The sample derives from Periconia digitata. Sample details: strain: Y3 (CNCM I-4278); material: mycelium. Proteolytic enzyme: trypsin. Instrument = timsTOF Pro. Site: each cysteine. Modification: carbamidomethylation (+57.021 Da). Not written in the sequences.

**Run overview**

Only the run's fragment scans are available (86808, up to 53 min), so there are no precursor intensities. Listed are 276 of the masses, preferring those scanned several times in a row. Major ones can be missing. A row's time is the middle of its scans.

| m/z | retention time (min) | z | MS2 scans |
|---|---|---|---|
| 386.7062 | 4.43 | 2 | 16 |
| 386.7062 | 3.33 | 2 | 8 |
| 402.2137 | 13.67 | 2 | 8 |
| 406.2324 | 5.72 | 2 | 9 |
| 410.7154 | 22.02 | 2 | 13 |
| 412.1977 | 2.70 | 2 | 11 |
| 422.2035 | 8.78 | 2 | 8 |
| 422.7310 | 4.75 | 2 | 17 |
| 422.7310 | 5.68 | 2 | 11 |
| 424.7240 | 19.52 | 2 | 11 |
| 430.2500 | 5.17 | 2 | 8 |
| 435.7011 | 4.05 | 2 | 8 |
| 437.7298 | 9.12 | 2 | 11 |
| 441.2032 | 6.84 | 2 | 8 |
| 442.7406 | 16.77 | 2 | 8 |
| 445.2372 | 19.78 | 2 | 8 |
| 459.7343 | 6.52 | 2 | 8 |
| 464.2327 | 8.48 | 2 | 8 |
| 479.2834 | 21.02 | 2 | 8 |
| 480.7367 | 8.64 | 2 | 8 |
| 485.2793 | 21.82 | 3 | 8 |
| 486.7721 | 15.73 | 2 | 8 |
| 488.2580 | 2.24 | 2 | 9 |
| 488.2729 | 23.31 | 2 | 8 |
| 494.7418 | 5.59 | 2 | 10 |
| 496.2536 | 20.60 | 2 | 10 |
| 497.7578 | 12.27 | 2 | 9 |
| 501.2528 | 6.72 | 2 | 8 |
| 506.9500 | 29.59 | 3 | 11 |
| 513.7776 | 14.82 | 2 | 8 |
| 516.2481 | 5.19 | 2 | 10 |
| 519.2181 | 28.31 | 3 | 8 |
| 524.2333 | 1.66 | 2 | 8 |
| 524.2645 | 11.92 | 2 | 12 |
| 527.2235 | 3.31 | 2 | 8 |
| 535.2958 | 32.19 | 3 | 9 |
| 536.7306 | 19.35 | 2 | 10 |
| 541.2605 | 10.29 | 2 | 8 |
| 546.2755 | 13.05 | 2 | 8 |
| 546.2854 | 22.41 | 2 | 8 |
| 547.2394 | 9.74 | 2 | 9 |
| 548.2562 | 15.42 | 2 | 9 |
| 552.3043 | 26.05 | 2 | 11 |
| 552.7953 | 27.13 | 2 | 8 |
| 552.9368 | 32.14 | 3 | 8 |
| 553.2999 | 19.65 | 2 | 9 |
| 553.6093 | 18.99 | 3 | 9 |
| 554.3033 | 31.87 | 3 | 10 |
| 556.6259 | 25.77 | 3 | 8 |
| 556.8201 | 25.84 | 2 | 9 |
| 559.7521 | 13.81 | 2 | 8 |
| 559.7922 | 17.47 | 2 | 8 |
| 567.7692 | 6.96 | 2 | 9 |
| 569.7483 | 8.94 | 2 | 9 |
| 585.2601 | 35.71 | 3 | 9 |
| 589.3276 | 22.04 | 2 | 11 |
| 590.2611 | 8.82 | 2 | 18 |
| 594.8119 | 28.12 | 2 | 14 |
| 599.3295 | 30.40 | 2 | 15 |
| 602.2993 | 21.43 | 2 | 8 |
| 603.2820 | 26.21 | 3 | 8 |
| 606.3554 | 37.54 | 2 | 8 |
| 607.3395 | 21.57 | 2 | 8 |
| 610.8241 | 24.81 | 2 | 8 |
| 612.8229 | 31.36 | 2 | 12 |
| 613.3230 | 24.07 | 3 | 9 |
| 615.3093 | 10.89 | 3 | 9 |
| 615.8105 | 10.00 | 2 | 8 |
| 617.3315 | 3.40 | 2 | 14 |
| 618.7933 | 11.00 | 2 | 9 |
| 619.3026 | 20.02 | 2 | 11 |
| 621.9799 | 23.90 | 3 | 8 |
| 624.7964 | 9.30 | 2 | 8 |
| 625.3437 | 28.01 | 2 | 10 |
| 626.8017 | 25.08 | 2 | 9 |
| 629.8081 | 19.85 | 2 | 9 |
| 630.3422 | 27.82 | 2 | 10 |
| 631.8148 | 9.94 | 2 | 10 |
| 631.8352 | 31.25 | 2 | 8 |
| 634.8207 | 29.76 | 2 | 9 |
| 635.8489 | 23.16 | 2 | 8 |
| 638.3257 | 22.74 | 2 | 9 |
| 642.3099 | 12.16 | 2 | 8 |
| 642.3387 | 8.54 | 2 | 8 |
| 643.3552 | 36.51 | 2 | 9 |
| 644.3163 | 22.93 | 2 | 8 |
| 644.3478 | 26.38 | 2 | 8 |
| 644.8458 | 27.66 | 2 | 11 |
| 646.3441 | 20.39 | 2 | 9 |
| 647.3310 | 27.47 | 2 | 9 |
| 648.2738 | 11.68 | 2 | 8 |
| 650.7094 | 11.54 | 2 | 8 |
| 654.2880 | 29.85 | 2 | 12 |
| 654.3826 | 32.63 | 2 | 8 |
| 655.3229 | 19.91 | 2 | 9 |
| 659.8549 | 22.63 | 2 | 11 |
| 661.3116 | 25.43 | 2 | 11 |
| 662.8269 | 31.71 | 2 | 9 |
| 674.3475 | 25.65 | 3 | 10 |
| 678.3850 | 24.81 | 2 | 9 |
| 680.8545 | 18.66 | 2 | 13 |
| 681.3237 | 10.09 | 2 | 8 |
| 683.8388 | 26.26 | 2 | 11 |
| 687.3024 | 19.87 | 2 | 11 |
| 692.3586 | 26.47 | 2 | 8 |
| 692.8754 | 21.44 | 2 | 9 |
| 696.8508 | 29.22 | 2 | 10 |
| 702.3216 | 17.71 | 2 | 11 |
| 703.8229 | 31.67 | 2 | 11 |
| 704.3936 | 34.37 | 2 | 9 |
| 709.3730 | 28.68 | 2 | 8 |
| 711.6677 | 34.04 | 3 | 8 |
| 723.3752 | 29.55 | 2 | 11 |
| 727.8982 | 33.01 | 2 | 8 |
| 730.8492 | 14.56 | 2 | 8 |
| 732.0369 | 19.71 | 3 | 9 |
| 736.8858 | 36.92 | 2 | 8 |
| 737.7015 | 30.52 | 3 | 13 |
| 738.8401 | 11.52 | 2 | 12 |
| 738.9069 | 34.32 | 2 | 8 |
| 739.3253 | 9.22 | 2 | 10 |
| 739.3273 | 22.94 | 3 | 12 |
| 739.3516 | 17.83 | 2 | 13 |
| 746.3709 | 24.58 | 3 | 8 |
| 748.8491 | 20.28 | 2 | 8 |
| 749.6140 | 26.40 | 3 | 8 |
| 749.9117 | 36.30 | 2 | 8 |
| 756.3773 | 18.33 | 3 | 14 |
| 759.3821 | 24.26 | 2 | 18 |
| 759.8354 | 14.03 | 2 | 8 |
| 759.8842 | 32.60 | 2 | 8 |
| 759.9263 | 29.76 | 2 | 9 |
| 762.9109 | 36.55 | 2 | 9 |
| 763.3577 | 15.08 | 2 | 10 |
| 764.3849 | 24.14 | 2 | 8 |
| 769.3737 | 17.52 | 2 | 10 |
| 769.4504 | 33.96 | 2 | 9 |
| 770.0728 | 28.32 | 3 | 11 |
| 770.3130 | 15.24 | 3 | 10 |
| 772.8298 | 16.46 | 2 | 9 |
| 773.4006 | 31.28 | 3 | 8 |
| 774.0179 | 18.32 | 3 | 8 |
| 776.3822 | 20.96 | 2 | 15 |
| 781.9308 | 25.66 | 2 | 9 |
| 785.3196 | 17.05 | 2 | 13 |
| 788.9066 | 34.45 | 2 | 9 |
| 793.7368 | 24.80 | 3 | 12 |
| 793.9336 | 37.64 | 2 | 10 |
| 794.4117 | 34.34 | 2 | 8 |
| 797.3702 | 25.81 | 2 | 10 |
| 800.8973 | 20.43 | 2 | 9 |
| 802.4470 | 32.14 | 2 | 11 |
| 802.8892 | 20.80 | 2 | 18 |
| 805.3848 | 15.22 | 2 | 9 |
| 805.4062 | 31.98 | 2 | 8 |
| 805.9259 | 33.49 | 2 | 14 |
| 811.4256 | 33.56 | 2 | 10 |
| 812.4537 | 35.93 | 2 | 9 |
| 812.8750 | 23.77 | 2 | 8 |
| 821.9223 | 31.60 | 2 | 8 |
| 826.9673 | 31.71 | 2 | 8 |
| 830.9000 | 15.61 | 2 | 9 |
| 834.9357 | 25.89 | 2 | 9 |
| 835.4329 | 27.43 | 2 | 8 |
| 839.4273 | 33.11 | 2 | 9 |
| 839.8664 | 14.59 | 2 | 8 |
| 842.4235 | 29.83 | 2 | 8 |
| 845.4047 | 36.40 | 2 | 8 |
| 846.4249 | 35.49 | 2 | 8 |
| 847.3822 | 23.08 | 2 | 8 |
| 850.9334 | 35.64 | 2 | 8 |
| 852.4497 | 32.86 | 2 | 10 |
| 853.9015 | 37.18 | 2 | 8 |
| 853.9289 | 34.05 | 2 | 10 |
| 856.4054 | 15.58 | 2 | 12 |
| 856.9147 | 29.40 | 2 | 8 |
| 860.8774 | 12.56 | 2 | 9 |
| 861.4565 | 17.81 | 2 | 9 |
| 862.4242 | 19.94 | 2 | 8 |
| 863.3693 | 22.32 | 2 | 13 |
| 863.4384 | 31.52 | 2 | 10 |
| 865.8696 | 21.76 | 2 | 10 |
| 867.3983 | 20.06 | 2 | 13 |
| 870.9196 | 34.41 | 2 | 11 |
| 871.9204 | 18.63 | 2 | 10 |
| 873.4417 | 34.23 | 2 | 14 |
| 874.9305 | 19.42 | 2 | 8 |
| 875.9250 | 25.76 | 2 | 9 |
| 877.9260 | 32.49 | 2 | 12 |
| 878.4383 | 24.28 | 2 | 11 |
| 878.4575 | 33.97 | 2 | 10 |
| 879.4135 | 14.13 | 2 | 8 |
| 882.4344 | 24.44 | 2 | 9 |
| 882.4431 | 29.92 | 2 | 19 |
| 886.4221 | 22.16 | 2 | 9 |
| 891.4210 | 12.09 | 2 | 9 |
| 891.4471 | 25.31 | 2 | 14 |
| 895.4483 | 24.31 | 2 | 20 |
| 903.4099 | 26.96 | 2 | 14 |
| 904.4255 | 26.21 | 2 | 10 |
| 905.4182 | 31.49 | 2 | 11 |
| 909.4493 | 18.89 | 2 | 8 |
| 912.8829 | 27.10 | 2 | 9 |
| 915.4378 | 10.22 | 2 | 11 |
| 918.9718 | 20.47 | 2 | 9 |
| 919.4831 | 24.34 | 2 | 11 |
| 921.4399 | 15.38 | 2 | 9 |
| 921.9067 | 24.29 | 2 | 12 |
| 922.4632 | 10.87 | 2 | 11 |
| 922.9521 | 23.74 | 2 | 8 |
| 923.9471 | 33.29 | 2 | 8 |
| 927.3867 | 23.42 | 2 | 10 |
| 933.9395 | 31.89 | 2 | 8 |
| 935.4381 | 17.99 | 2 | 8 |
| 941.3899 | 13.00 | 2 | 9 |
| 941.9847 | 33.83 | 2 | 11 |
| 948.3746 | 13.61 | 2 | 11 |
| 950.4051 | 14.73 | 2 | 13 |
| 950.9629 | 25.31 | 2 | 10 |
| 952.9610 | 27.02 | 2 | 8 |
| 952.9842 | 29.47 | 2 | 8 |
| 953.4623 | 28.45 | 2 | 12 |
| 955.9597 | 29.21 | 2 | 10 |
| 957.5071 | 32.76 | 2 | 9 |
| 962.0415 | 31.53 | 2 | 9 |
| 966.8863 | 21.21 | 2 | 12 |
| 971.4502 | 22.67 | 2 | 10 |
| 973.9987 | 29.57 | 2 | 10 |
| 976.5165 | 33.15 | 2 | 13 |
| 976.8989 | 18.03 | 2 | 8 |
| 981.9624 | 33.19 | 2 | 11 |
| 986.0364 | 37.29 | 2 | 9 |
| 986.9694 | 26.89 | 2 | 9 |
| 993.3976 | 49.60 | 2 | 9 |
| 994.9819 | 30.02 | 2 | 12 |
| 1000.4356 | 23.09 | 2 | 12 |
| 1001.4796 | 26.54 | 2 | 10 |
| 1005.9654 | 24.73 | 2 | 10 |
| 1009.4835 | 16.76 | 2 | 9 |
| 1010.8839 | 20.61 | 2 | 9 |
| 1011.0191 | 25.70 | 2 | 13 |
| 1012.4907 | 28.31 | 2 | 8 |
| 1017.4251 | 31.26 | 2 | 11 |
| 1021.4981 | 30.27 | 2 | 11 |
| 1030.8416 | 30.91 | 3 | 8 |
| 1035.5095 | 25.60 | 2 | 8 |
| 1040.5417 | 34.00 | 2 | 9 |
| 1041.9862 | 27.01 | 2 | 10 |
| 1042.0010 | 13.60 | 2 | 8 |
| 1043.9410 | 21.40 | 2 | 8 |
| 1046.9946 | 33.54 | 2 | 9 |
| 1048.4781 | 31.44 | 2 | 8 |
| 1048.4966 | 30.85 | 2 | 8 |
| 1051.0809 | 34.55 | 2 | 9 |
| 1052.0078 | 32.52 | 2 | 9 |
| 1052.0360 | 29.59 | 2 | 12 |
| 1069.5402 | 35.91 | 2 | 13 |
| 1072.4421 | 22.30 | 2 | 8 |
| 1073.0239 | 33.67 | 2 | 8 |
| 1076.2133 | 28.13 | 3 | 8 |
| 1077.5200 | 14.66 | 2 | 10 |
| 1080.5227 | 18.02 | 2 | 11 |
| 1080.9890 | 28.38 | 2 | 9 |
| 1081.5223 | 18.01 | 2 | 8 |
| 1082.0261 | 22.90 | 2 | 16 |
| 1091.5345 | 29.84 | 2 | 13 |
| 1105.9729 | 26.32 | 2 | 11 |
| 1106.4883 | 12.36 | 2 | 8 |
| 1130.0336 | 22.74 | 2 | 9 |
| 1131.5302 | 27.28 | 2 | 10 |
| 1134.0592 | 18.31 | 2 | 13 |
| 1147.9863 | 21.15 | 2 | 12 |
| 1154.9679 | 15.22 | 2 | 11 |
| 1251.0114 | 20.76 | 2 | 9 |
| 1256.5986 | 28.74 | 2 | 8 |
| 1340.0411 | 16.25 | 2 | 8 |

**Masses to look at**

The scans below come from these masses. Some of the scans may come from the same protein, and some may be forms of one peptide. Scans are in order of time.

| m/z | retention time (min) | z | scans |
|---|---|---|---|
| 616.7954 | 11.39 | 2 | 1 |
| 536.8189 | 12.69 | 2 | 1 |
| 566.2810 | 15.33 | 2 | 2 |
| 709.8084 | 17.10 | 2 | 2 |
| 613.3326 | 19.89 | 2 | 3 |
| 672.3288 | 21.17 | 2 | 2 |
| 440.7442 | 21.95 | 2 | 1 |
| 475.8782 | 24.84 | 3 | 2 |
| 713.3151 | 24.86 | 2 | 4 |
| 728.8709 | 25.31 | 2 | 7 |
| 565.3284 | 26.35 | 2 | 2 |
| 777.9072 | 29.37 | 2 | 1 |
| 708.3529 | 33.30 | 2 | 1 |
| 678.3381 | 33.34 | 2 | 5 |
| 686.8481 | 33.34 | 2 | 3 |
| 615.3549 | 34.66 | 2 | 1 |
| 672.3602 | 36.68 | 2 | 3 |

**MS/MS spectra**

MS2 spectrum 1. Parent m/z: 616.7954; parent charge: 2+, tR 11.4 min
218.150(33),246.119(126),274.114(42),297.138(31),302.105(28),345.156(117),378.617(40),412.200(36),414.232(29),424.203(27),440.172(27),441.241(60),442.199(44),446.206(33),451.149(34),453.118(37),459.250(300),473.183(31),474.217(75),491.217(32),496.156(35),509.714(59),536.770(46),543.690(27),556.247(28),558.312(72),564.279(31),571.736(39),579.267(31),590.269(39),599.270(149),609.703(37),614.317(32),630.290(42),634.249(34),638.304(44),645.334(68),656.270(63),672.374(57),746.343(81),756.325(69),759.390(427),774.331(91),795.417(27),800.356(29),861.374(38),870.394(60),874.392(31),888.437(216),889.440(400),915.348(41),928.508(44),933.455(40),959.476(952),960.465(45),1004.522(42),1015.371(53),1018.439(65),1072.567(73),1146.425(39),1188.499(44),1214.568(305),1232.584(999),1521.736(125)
Interpretation: CLAESNVPNTK
ID confidence: 0.99
Other contenders: -
Source protein: Clp R domain-containing protein (PDIGIT_LOCUS9570, A0A9W4XPY2)
Ions assigned:
ion	m/z
b3+	345.156
y4-H2O+	441.241
y4+	459.250
y5+	558.312
y6+	672.374
a7+	746.343
b7-H2O+	756.325
y7+	759.390
b7+	774.331
y8+	888.437
y9+	959.476
y10+	1072.567
prec+	1232.584

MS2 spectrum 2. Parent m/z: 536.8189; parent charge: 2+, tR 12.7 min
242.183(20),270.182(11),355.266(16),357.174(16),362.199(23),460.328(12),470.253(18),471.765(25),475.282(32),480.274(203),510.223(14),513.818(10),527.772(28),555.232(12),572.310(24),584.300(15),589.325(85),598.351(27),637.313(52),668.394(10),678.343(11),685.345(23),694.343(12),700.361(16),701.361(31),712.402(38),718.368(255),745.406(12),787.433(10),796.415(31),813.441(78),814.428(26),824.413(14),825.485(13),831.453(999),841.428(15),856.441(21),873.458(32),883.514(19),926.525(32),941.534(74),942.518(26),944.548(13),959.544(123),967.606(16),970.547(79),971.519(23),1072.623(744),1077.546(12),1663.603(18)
Interpretation: IKLENLNTK
ID confidence: 0.99
Other contenders: -
Source protein: Clp R domain-containing protein (PDIGIT_LOCUS9570, A0A9W4XPY2)
Ions assigned:
ion	m/z
b2+	242.183
b3+	355.266
LEN internal	357.174
y3+	362.199
LENL internal	470.253
y8-NH3++	471.765
y4+	475.282
y8++	480.274
y5-NH3+	572.310
y5+	589.325
b5+	598.351
y6-H2O+	700.361
y6+	718.368
y7-H2O+	813.441
y7-NH3+	814.428
b7+	825.485
y7+	831.453
b8+	926.525
y8-H2O+	941.534
y8-NH3+	942.518
y8+	959.544
prec+	1072.623

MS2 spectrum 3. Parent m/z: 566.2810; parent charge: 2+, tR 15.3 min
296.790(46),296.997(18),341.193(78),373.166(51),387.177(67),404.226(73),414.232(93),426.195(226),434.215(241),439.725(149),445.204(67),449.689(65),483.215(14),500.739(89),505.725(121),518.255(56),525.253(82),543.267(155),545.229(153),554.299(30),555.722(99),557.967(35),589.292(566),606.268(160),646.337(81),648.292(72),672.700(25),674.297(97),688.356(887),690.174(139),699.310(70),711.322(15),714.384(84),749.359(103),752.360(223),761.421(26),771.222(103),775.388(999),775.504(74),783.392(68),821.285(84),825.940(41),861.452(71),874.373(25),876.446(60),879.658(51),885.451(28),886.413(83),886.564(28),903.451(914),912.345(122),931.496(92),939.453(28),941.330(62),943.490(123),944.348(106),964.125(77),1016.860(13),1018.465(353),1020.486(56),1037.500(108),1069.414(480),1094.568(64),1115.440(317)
Interpretation: LDQSVADVER
ID confidence: 0.99
Other contenders: -
Source protein: ATP synthase subunit 4 (PDIGIT_LOCUS2311, A0A9W4U6J1)
Ions assigned:
ion	m/z
SVAD internal	373.166
b4-H2O+	426.195
y9-H2O++	500.739
y4+	518.255
b5-H2O+	525.253
b5+	543.267
y5+	589.292
y6+	688.356
b7-H2O+	711.322
y7+	775.388
y8-H2O+	885.451
y8-NH3+	886.413
y8+	903.451
b9-H2O+	939.453
y9+	1018.465

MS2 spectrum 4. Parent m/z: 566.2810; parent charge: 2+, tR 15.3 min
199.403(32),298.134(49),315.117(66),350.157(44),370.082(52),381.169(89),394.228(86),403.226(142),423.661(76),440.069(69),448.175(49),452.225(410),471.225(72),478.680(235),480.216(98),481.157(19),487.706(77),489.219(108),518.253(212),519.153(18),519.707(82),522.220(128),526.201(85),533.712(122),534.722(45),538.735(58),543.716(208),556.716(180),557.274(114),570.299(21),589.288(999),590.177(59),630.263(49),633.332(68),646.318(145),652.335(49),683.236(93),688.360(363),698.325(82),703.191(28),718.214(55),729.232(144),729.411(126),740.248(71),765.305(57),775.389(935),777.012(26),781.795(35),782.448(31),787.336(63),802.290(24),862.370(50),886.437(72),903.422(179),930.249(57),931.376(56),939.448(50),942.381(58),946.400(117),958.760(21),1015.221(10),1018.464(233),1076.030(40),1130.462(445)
The same precursor as scan 3 and at about the same time. Recurring here: that scan's y4+, y5+, y6+, y7+ and y9+.
Interpretation: LDQSVADVER
ID confidence: 0.99
Other contenders: -
Source protein: ATP synthase subunit 4 (PDIGIT_LOCUS2311, A0A9W4U6J1)
Ions assigned:
ion	m/z
y3+	403.226
y8++	452.225
y4+	518.253
prec-H2O++	557.274
y5+	589.288
y6+	688.360
y7+	775.389
y9+	1018.464

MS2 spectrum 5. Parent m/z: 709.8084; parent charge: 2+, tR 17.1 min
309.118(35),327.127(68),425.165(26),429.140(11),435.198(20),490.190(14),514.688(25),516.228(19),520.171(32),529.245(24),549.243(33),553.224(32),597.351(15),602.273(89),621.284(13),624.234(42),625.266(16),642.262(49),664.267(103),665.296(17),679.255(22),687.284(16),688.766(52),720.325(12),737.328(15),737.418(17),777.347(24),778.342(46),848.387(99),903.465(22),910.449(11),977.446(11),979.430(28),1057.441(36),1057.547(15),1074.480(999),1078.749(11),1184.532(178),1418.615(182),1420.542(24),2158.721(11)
Interpretation: ESQPEALDNMER
ID confidence: 0.99
Other contenders: -
Source protein: Clp R domain-containing protein (PDIGIT_LOCUS9570, A0A9W4XPY2)
Ions assigned:
ion	m/z
b3-H2O+	327.127
b4-NH3+	425.165
y3+	435.198
y4+	549.243
b5-H2O+	553.224
b6+	642.262
y5+	664.267
b7-H2O+	737.328
y6+	777.347
y7+	848.387
y8+	977.446
y9-NH3+	1057.441
y9+	1074.480
y10-H2O+	1184.532
prec+	1418.615

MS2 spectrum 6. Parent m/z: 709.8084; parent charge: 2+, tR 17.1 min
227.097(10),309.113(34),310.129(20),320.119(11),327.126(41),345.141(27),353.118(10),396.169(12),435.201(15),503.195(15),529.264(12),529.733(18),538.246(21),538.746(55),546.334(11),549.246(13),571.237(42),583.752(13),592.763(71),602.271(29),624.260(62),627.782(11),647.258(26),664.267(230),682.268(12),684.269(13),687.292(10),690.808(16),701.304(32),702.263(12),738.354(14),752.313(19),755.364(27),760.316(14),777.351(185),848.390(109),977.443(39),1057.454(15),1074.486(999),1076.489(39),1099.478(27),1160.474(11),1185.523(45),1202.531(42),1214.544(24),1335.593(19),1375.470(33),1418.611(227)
The same precursor as scan 5 and at about the same time. Shared peaks include scan 5's y3+, y4+, y5+, y6+, y7+, y8+ and y9+.
Interpretation: ESQPEALDNMER
ID confidence: 0.99
Other contenders: -
Source protein: Clp R domain-containing protein (PDIGIT_LOCUS9570, A0A9W4XPY2)
Ions assigned:
ion	m/z
b3-H2O+	327.126
b3+	345.141
y3+	435.201
y4+	549.246
b5+	571.237
y10-H2O++	592.763
b6-H2O+	624.260
y5-NH3+	647.258
y5+	664.267
prec-NH3++	701.304
b7+	755.364
y6-NH3+	760.316
y6+	777.351
y7+	848.390
y8+	977.443
y9-NH3+	1057.454
y9+	1074.486
y10-NH3+	1185.523
y10+	1202.531
prec+	1418.611

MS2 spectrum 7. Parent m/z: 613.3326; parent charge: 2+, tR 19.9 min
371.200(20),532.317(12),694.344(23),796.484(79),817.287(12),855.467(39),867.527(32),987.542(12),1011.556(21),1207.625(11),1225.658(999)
Interpretation: VDRPPEPLFR
ID confidence: 0.90
Other contenders: -
Source protein: Clp R domain-containing protein (PDIGIT_LOCUS9570, A0A9W4XPY2)
Ions assigned:
ion	m/z
b3+	371.200
y4+	532.317
b6+	694.344
y7+	855.467
y8+	1011.556
prec+	1225.658

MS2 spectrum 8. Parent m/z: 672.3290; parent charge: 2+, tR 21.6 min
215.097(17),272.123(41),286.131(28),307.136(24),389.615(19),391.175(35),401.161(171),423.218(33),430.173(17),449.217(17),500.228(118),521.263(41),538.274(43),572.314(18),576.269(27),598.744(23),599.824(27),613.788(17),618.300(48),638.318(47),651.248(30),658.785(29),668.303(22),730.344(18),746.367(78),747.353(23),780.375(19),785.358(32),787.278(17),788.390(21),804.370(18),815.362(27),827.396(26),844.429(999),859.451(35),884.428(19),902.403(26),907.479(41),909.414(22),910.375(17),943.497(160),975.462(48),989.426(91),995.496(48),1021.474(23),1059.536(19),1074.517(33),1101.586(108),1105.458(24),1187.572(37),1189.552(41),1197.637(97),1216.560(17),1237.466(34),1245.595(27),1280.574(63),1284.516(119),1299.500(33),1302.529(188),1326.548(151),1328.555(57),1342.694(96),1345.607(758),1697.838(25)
Interpretation: VDADVPANLAACK
ID confidence: 0.65
Other contenders: -
Source protein: Clp R domain-containing protein (PDIGIT_LOCUS9570, A0A9W4XPY2), if the peptide is right
Ions assigned:
ion	m/z
b2+	215.097
y2+	307.136
b4+	401.161
y4+	449.217
b5+	500.228
y10-NH3++	521.263
y12-H2O++	613.788
y7-NH3+	730.344
y8-NH3+	827.396
y8+	844.429
y9+	943.497

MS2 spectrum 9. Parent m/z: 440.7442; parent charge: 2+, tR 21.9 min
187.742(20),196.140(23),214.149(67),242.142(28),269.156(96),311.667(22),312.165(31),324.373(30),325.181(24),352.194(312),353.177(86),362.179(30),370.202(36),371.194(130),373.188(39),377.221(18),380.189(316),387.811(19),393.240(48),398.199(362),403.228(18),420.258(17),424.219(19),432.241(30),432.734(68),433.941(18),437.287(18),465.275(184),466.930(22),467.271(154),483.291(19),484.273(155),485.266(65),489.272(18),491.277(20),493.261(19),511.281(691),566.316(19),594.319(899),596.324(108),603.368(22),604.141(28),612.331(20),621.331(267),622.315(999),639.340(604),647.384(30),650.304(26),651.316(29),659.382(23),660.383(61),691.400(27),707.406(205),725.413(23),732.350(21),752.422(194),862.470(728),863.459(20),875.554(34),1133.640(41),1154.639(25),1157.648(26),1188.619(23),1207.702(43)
Interpretation: QLQIEIH
ID confidence: 0.99
Other contenders: -
Source protein: Clp R domain-containing protein (PDIGIT_LOCUS9570, A0A9W4XPY2)
Ions assigned:
ion	m/z
a2+	214.149
y2+	269.156
b3-H2O+	352.194
b3-NH3+	353.177
b3+	370.202
y3-H2O+	380.189
y3+	398.199
b4-H2O+	465.275
b4+	483.291
LQIE internal	484.273
y4+	511.281
b5-H2O+	594.319
b5+	612.331
y5-H2O+	621.331
y5-NH3+	622.315
y5+	639.340
b6-H2O+	707.406
b6+	725.413
y6+	752.422

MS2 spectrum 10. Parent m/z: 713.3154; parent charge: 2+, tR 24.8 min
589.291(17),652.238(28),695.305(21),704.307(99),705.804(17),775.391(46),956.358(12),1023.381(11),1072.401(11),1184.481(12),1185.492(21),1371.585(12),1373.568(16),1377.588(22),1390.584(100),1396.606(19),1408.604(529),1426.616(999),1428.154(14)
Interpretation: QILDQSVADVER + an iron(III) ion in place of three protons (+52.911 Da) (site open)
ID confidence: 0.40
Other contenders: -
Source protein: ATP synthase subunit 4 (PDIGIT_LOCUS2311, A0A9W4U6J1), if the peptide is right
Ions assigned:
ion	m/z
y5+	589.291
prec-H2O++	704.307
y7+	775.391
b9+	1023.381
y10+	1184.481

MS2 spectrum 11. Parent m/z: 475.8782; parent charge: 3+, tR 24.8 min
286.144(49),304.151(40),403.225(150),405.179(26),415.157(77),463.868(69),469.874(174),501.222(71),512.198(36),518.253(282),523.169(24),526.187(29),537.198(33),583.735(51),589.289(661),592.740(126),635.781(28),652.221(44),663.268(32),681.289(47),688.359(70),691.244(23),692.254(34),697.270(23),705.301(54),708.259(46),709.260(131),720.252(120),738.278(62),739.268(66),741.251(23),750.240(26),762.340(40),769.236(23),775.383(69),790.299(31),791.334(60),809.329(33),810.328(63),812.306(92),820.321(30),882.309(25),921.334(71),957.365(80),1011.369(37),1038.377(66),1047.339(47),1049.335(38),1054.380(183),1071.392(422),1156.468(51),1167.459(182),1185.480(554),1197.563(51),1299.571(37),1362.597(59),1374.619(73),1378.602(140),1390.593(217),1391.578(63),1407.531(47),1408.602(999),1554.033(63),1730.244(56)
Relative to scan 3, this peptide measures about 294.07 Da heavier. Shared peaks include scan 3's y4+, y5+, y6+ and y7+.
Interpretation: QILDQSVADVER + an iron(III) ion in place of three protons (+52.911 Da) (site open)
ID confidence: 0.90
Other contenders: -
Source protein: ATP synthase subunit 4 (PDIGIT_LOCUS2311, A0A9W4U6J1)
Ions assigned:
ion	m/z
y5-H2O++	286.144
y3+	403.225
prec-H2O+++	469.874
y4-NH3+	501.222
y4+	518.253
b4+	523.169
y10-H2O++	583.735
y5+	589.289
y10++	592.740
y6+	688.359
b6-H2O+	720.252
y7+	775.383
y9-NH3+	1054.380
y9+	1071.392
y10-NH3+	1167.459

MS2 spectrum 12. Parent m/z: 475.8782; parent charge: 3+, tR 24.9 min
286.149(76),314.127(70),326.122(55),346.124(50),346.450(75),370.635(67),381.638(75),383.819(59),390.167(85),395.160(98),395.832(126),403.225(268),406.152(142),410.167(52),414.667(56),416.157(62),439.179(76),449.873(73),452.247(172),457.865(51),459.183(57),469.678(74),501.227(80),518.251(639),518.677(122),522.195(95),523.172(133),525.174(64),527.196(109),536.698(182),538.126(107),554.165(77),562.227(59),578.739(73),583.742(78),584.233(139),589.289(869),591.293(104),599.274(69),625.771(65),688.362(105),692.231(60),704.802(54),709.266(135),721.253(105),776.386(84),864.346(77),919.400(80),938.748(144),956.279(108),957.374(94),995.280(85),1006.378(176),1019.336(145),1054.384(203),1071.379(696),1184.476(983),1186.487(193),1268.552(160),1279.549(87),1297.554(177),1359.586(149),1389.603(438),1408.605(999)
The same precursor as scan 11 and at about the same time. Shared peaks include scan 11's b4+, y3+, y4+, y5+, y6+ and y9+.
Interpretation: QILDQSVADVER and an iron(III) ion in place of three protons (+52.911 Da), position not fixed by the fragments
ID confidence: 0.90
Other contenders: -
Source protein: ATP synthase subunit 4 (PDIGIT_LOCUS2311, A0A9W4U6J1)
Ions assigned:
ion	m/z
y2-H2O+	286.149
y3+	403.225
y4-NH3+	501.227
y4+	518.251
b4+	523.172
y9-H2O++	527.196
y10-H2O++	583.742
y10-NH3++	584.233
y5+	589.289
y6+	688.362
b9-NH3+	1006.378
y9-NH3+	1054.384
y9+	1071.379
y10+	1184.476
y11-H2O+	1279.549
y11+	1297.554

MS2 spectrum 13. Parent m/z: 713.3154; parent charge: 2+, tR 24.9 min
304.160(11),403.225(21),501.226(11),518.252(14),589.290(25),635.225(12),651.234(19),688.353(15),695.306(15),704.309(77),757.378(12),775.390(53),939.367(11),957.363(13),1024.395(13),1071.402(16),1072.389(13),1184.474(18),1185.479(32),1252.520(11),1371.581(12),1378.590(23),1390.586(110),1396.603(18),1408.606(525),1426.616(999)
Interpretation: QILDQSVADVER plus an iron(III) ion in place of three protons (+52.911 Da), site not determined
ID confidence: 0.40
Other contenders: -
Source protein: ATP synthase subunit 4 (PDIGIT_LOCUS2311, A0A9W4U6J1), if the peptide is right
Ions assigned:
ion	m/z
y2+	304.160
y3+	403.225
y4-NH3+	501.226
y4+	518.252
y5+	589.290
b5+	651.234
y6+	688.353
prec-H2O++	704.309
y7-H2O+	757.378
y7+	775.390
y9+	1071.402
y10+	1184.474

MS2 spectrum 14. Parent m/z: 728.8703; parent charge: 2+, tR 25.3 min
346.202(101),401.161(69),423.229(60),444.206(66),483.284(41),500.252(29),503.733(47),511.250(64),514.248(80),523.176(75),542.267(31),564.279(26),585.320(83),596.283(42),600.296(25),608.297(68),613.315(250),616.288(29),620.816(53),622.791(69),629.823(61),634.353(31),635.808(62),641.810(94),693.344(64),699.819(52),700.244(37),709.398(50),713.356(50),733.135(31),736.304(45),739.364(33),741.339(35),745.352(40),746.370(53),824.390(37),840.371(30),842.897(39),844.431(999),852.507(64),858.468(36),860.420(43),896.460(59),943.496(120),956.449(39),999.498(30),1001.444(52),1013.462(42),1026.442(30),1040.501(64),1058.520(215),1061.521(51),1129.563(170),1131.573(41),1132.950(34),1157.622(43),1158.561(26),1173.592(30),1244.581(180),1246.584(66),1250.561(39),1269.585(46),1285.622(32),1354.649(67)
Interpretation: IVDADVPANLAACK
ID confidence: 0.90
Other contenders: -
Source protein: Clp R domain-containing protein (PDIGIT_LOCUS9570, A0A9W4XPY2)
Ions assigned:
ion	m/z
VDAD internal	401.161
b5+	514.248
a6+	585.320
b6+	613.315
y12++	622.791
y8+	844.431
y9+	943.496
y10-H2O+	1040.501
y10+	1058.520
y11+	1129.563
y12+	1244.581

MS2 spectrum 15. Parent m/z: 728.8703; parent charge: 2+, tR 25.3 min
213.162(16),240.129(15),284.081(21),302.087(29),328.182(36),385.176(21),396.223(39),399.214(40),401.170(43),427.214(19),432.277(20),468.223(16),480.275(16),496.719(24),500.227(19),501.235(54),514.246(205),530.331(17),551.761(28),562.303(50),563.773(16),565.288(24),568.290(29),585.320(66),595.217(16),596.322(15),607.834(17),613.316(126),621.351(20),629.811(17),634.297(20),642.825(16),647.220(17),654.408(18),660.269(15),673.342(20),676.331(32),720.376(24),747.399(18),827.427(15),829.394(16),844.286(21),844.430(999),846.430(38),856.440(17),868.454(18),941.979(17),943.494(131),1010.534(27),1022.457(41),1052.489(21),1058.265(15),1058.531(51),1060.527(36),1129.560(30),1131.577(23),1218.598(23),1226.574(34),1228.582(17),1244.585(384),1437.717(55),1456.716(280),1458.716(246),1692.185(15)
Same precursor as scan 14 and at about the same time. Recurring here: that scan's b5+, b6+, y8+, y9+, y10+, y11+ and y12+.
Interpretation: IVDADVPANLAACK
ID confidence: 0.90
Other contenders: -
Source protein: Clp R domain-containing protein (PDIGIT_LOCUS9570, A0A9W4XPY2)
Ions assigned:
ion	m/z
b2+	213.162
b3+	328.182
PANL internal	396.223
b4+	399.214
b5+	514.246
y5+	562.303
y11++	565.288
a6+	585.320
b6+	613.316
y6+	676.331
prec-NH3++	720.376
y8+	844.430
y9+	943.494
y10+	1058.531
y11+	1129.560
y12-H2O+	1226.574
y12+	1244.585

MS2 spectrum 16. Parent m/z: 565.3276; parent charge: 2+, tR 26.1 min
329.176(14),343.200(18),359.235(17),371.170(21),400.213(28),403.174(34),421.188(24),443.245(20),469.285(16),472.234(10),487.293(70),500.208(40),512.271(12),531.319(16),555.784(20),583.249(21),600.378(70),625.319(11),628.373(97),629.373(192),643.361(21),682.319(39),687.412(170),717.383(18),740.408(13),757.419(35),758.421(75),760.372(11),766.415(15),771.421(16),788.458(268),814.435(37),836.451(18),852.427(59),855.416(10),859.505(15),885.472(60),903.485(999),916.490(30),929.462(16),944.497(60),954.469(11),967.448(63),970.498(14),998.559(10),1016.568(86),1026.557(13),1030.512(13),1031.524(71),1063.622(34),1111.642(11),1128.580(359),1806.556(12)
Interpretation: LIDTSIQAIR
ID confidence: 0.99
Other contenders: -
Source protein: Clp R domain-containing protein (PDIGIT_LOCUS9570, A0A9W4XPY2)
Ions assigned:
ion	m/z
y3+	359.235
SIQA internal	400.213
b4+	443.245
y4-H2O+	469.285
y4+	487.293
b5-H2O+	512.271
y5+	600.378
b6+	643.361
y6+	687.412
b7+	771.421
y7+	788.458
y8-H2O+	885.472
y8+	903.485
y9-H2O+	998.559
y9+	1016.568
Further peaks fit a co-eluting peptide: YDGIVECFK [z=2] - y4+ 583.249, y5+ 682.319, y7+ 852.427, y8+ 967.448

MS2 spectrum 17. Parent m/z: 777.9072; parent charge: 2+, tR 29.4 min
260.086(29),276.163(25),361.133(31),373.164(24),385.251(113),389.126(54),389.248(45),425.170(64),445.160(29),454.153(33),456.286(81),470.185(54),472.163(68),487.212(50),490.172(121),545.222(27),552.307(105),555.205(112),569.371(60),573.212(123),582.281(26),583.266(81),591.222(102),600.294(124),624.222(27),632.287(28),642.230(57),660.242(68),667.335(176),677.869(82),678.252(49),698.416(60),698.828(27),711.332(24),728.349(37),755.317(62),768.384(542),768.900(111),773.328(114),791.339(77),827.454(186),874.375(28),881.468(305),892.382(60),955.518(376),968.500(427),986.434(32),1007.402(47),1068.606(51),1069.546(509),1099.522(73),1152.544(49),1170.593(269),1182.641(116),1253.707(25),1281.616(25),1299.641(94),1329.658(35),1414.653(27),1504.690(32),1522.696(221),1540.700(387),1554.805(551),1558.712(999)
Interpretation: AETANIQEELAPLR
ID confidence: 0.99
Other contenders: -
Source protein: Clp R domain-containing protein (PDIGIT_LOCUS9570, A0A9W4XPY2)
Ions assigned:
ion	m/z
b4+	373.164
y3+	385.251
y4+	456.286
b5-NH3+	470.185
b5+	487.212
y5+	569.371
b6-H2O+	582.281
b6-NH3+	583.266
b6+	600.294
y12++	677.869
y6+	698.416
b7-NH3+	711.332
b7+	728.349
prec-H2O++	768.900
y7+	827.454
y8+	955.518
b9+	986.434
y9+	1068.606
b10+	1099.522
b11-H2O+	1152.544
y10+	1182.641
y11+	1253.707
prec+	1554.805

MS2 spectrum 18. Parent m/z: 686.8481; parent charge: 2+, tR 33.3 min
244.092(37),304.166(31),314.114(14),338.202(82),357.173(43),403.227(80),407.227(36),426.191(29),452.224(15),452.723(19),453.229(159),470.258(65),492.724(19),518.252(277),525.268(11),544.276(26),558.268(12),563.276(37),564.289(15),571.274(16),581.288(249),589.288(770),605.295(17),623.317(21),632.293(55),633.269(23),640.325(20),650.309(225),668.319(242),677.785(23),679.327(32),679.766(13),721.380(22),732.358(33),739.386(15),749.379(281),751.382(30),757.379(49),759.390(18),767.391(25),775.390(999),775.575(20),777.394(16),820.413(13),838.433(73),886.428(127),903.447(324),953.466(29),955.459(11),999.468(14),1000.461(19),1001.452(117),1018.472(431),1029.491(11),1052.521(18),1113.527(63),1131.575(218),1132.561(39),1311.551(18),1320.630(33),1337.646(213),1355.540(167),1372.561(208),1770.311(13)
Compared with scan 11, this peptide measures about 52.93 Da lighter. Shared peaks include that scan's y3+, y4+, y5+ and y7+. Moved by the same mass: scan 11's y9+ to 1018.472.
Interpretation: QILDQSVADVER
ID confidence: 0.99
Other contenders: -
Source protein: ATP synthase subunit 4 (PDIGIT_LOCUS2311, A0A9W4U6J1)
Ions assigned:
ion	m/z
DQ internal	244.092
b3-NH3+	338.202
LDQ internal	357.173
y3+	403.227
y8++	452.224
b4-NH3+	453.229
b4+	470.258
y4+	518.252
y5-H2O+	571.274
b5-NH3+	581.288
y5+	589.288
b6-NH3+	668.319
y7-H2O+	757.379
b7-NH3+	767.391
y7+	775.390
b8-NH3+	838.433
y8-NH3+	886.428
y8+	903.447
y9-H2O+	1000.461
y9-NH3+	1001.452
y9+	1018.472
b10-NH3+	1052.521

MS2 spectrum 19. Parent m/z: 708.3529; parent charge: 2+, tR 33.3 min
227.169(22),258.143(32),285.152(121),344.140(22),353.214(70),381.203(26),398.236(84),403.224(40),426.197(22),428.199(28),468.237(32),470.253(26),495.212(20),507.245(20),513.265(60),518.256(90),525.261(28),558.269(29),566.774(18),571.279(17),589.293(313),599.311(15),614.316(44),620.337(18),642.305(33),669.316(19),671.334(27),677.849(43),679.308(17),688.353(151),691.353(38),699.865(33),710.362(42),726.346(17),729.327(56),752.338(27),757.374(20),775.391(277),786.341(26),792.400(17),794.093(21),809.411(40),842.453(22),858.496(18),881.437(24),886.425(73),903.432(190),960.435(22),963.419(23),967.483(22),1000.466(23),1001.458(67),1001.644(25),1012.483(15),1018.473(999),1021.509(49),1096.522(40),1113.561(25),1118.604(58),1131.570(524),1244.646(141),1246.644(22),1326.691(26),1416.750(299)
Compared with scan 18, this peptide measures about 43.01 Da heavier. Shared peaks include that scan's y3+, y4+, y5+, y7+ and y9+. Moved by the same mass: scan 18's b4+ to 513.265.
Interpretation: [Carbamyl]-QILDQSVADVER
ID confidence: 0.90
Other contenders: -
Source protein: ATP synthase subunit 4 (PDIGIT_LOCUS2311, A0A9W4U6J1)
Ions assigned:
ion	m/z
SVA internal	258.143
b2+	285.152
b3+	398.236
y3+	403.224
b4+	513.265
y4+	518.256
y5-H2O+	571.279
y5+	589.293
y11-NH3++	614.316
y6-NH3+	671.334
y6+	688.353
y7-H2O+	757.374
y7+	775.391
b7-H2O+	809.411
b8-NH3+	881.437
y8-NH3+	886.425
y9-H2O+	1000.466
y9-NH3+	1001.458
y9+	1018.473
y10-H2O+	1113.561
y10+	1131.570
y11+	1244.646

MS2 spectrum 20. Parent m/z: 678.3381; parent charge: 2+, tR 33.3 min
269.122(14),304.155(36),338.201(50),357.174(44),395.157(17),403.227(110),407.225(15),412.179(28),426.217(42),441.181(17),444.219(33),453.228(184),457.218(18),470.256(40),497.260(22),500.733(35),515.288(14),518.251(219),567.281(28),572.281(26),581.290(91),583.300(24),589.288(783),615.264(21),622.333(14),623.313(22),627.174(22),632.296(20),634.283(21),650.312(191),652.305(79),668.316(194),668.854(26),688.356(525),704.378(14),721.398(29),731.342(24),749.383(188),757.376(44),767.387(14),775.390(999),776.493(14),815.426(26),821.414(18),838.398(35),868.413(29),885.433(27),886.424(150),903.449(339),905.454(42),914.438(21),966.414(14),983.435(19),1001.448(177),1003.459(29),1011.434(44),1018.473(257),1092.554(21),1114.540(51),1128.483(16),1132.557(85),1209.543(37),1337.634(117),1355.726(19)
Against scan 18, the neutral mass is about 17.02 Da lighter. Recurring here: that scan's y3+, y4+, y5+, y7+, y8+ and y9+. Shifted by that mass: that scan's b4+ to 453.228.
Interpretation: [Gln->pyro-Glu]-QILDQSVADVER
ID confidence: 0.99
Other contenders: -
Source protein: ATP synthase subunit 4 (PDIGIT_LOCUS2311, A0A9W4U6J1)
Ions assigned:
ion	m/z
y2+	304.155
b3+	338.201
LDQ internal	357.174
y3+	403.227
b4+	453.228
ILDQ internal	470.256
y9-H2O++	500.733
y4+	518.251
b5+	581.290
y5+	589.288
b6-H2O+	650.312
b6+	668.316
y6+	688.356
b7-H2O+	749.383
y7-H2O+	757.376
b7+	767.387
y7+	775.390
y8-H2O+	885.433
y8-NH3+	886.424
y8+	903.449
y9-NH3+	1001.448
y9+	1018.473
y10-NH3+	1114.540

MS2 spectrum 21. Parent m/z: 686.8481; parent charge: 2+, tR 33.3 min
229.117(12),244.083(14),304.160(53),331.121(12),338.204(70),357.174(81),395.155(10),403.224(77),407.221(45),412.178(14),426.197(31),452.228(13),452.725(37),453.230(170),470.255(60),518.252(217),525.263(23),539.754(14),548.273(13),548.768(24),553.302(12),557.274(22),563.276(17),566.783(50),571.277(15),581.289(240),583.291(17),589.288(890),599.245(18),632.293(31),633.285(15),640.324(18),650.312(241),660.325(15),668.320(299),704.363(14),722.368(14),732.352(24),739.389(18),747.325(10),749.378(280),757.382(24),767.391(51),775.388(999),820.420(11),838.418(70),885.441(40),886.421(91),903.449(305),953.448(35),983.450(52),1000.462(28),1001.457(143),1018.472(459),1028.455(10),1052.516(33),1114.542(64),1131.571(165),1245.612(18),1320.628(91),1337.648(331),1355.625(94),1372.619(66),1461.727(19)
The same precursor as scan 18 and at about the same time. Shared peaks include scan 18's b4+, y3+, y4+, y5+, y7+, y8+, y8++ and y9+.
Interpretation: QILDQSVADVER
ID confidence: 0.99
Other contenders: -
Source protein: ATP synthase subunit 4 (PDIGIT_LOCUS2311, A0A9W4U6J1)
Ions assigned:
ion	m/z
LD internal	229.117
y2+	304.160
DQS internal	331.121
b3-NH3+	338.204
LDQ internal	357.174
y3+	403.224
y8++	452.228
b4-NH3+	453.230
b4+	470.255
y4+	518.252
y10-H2O++	557.274
y5-H2O+	571.277
b5-NH3+	581.289
y5+	589.288
b6-NH3+	668.320
y7-H2O+	757.382
b7-NH3+	767.391
y7+	775.388
b8-NH3+	838.418
y8-H2O+	885.441
y8-NH3+	886.421
y8+	903.449
b9-NH3+	953.448
y9-H2O+	1000.462
y9-NH3+	1001.457
y9+	1018.472
b10-NH3+	1052.516
y10-NH3+	1114.542
y10+	1131.571

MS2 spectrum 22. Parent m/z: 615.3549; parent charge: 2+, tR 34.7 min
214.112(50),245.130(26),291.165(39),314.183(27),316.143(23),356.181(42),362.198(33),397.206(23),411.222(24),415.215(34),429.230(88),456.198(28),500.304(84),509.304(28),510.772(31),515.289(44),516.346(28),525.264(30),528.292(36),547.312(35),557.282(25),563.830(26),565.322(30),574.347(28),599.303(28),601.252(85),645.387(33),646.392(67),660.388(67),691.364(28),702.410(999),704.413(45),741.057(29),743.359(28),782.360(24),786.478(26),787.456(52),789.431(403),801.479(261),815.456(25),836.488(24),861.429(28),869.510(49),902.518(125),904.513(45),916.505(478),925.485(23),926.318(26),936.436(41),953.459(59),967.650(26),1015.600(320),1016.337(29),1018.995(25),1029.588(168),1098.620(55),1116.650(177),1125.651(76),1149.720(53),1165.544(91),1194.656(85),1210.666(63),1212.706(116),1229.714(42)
Interpretation: LSLDVGALVAGSK
ID confidence: 0.99
Other contenders: -
Source protein: Clp R domain-containing protein (PDIGIT_LOCUS9570, A0A9W4XPY2)
Ions assigned:
ion	m/z
y3+	291.165
y4+	362.198
b4-H2O+	411.222
SLDV internal	415.215
b4+	429.230
a5+	500.304
b5+	528.292
y6+	574.347
y7+	645.387
y8+	702.410
y9+	801.479
y10+	916.505
y11+	1029.588
y12-H2O+	1098.620

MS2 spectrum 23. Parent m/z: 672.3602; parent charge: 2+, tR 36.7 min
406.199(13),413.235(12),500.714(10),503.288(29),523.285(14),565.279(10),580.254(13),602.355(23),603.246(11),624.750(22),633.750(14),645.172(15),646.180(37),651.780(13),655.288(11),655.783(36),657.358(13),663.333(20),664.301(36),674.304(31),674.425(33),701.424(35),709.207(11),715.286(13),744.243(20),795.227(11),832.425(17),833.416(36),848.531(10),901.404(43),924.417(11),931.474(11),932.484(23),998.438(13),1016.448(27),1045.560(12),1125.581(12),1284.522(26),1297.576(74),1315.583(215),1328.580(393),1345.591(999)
Interpretation: AIDLVDEAASALR
ID confidence: 0.40
Other contenders: -
Source protein: a variant or close relative of Clp R domain-containing protein (PDIGIT_LOCUS9570, A0A9W4XPY2), if the peptide is right
Ions assigned:
ion	m/z
b4+	413.235
y8+	832.425
y9+	931.474

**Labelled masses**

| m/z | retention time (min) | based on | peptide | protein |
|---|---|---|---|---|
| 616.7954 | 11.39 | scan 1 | CLAESNVPNTK | Clp R domain-containing protein (A0A9W4XPY2) |
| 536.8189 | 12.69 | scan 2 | IKLENLNTK | Clp R domain-containing protein (A0A9W4XPY2) |
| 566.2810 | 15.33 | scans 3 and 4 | LDQSVADVER | ATP synthase subunit 4 (A0A9W4U6J1) |
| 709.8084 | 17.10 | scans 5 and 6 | ESQPEALDNMER | Clp R domain-containing protein (A0A9W4XPY2) |
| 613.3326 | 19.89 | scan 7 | VDRPPEPLFR | Clp R domain-containing protein (A0A9W4XPY2) |
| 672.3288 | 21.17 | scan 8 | VDADVPANLAACK (uncertain) | Clp R domain-containing protein (A0A9W4XPY2), if the peptide is right |
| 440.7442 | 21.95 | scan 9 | QLQIEIH | Clp R domain-containing protein (A0A9W4XPY2) |
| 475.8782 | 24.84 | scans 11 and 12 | QILDQSVADVER with an iron(III) ion in place of three protons (+52.911 Da); the site is not settled | ATP synthase subunit 4 (A0A9W4U6J1) |
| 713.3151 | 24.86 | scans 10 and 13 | QILDQSVADVER and an iron(III) ion in place of three protons (+52.911 Da), position not fixed by the fragments (only a guess) | ATP synthase subunit 4 (A0A9W4U6J1), if the peptide is right |
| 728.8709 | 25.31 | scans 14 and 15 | IVDADVPANLAACK | Clp R domain-containing protein (A0A9W4XPY2) |
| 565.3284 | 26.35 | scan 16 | LIDTSIQAIR | Clp R domain-containing protein (A0A9W4XPY2) |
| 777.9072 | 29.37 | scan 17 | AETANIQEELAPLR | Clp R domain-containing protein (A0A9W4XPY2) |
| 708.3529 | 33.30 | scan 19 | [Carbamyl]-QILDQSVADVER | ATP synthase subunit 4 (A0A9W4U6J1) |
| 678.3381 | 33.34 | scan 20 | [Gln->pyro-Glu]-QILDQSVADVER | ATP synthase subunit 4 (A0A9W4U6J1) |
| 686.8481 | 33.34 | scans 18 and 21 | QILDQSVADVER | ATP synthase subunit 4 (A0A9W4U6J1) |
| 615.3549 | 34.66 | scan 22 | LSLDVGALVAGSK | Clp R domain-containing protein (A0A9W4XPY2) |
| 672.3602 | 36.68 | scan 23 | AIDLVDEAASALR (only a guess) | a variant or close relative of Clp R domain-containing protein (A0A9W4XPY2), if the peptide is right |

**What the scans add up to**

- Scans 1, 2, 5, 6, 7, 9, 14, 15, 16, 17 and 22: 9 peptides of Clp R domain-containing protein (PDIGIT_LOCUS9570, A0A9W4XPY2). These scans cover residues 50-59, 136-156, 237-250, 252-264, 421-432, 436-442, 461-474 and 492-500 of its 919 residues. Scans 8 and 23 may belong here too.
- Scans 3, 4, 11, 12, 18, 19, 20 and 21: 2 peptides of ATP synthase subunit 4 (PDIGIT_LOCUS2311, A0A9W4U6J1). These scans cover residues 228-239 of its 245 residues. Scans 10 and 13 may belong here too.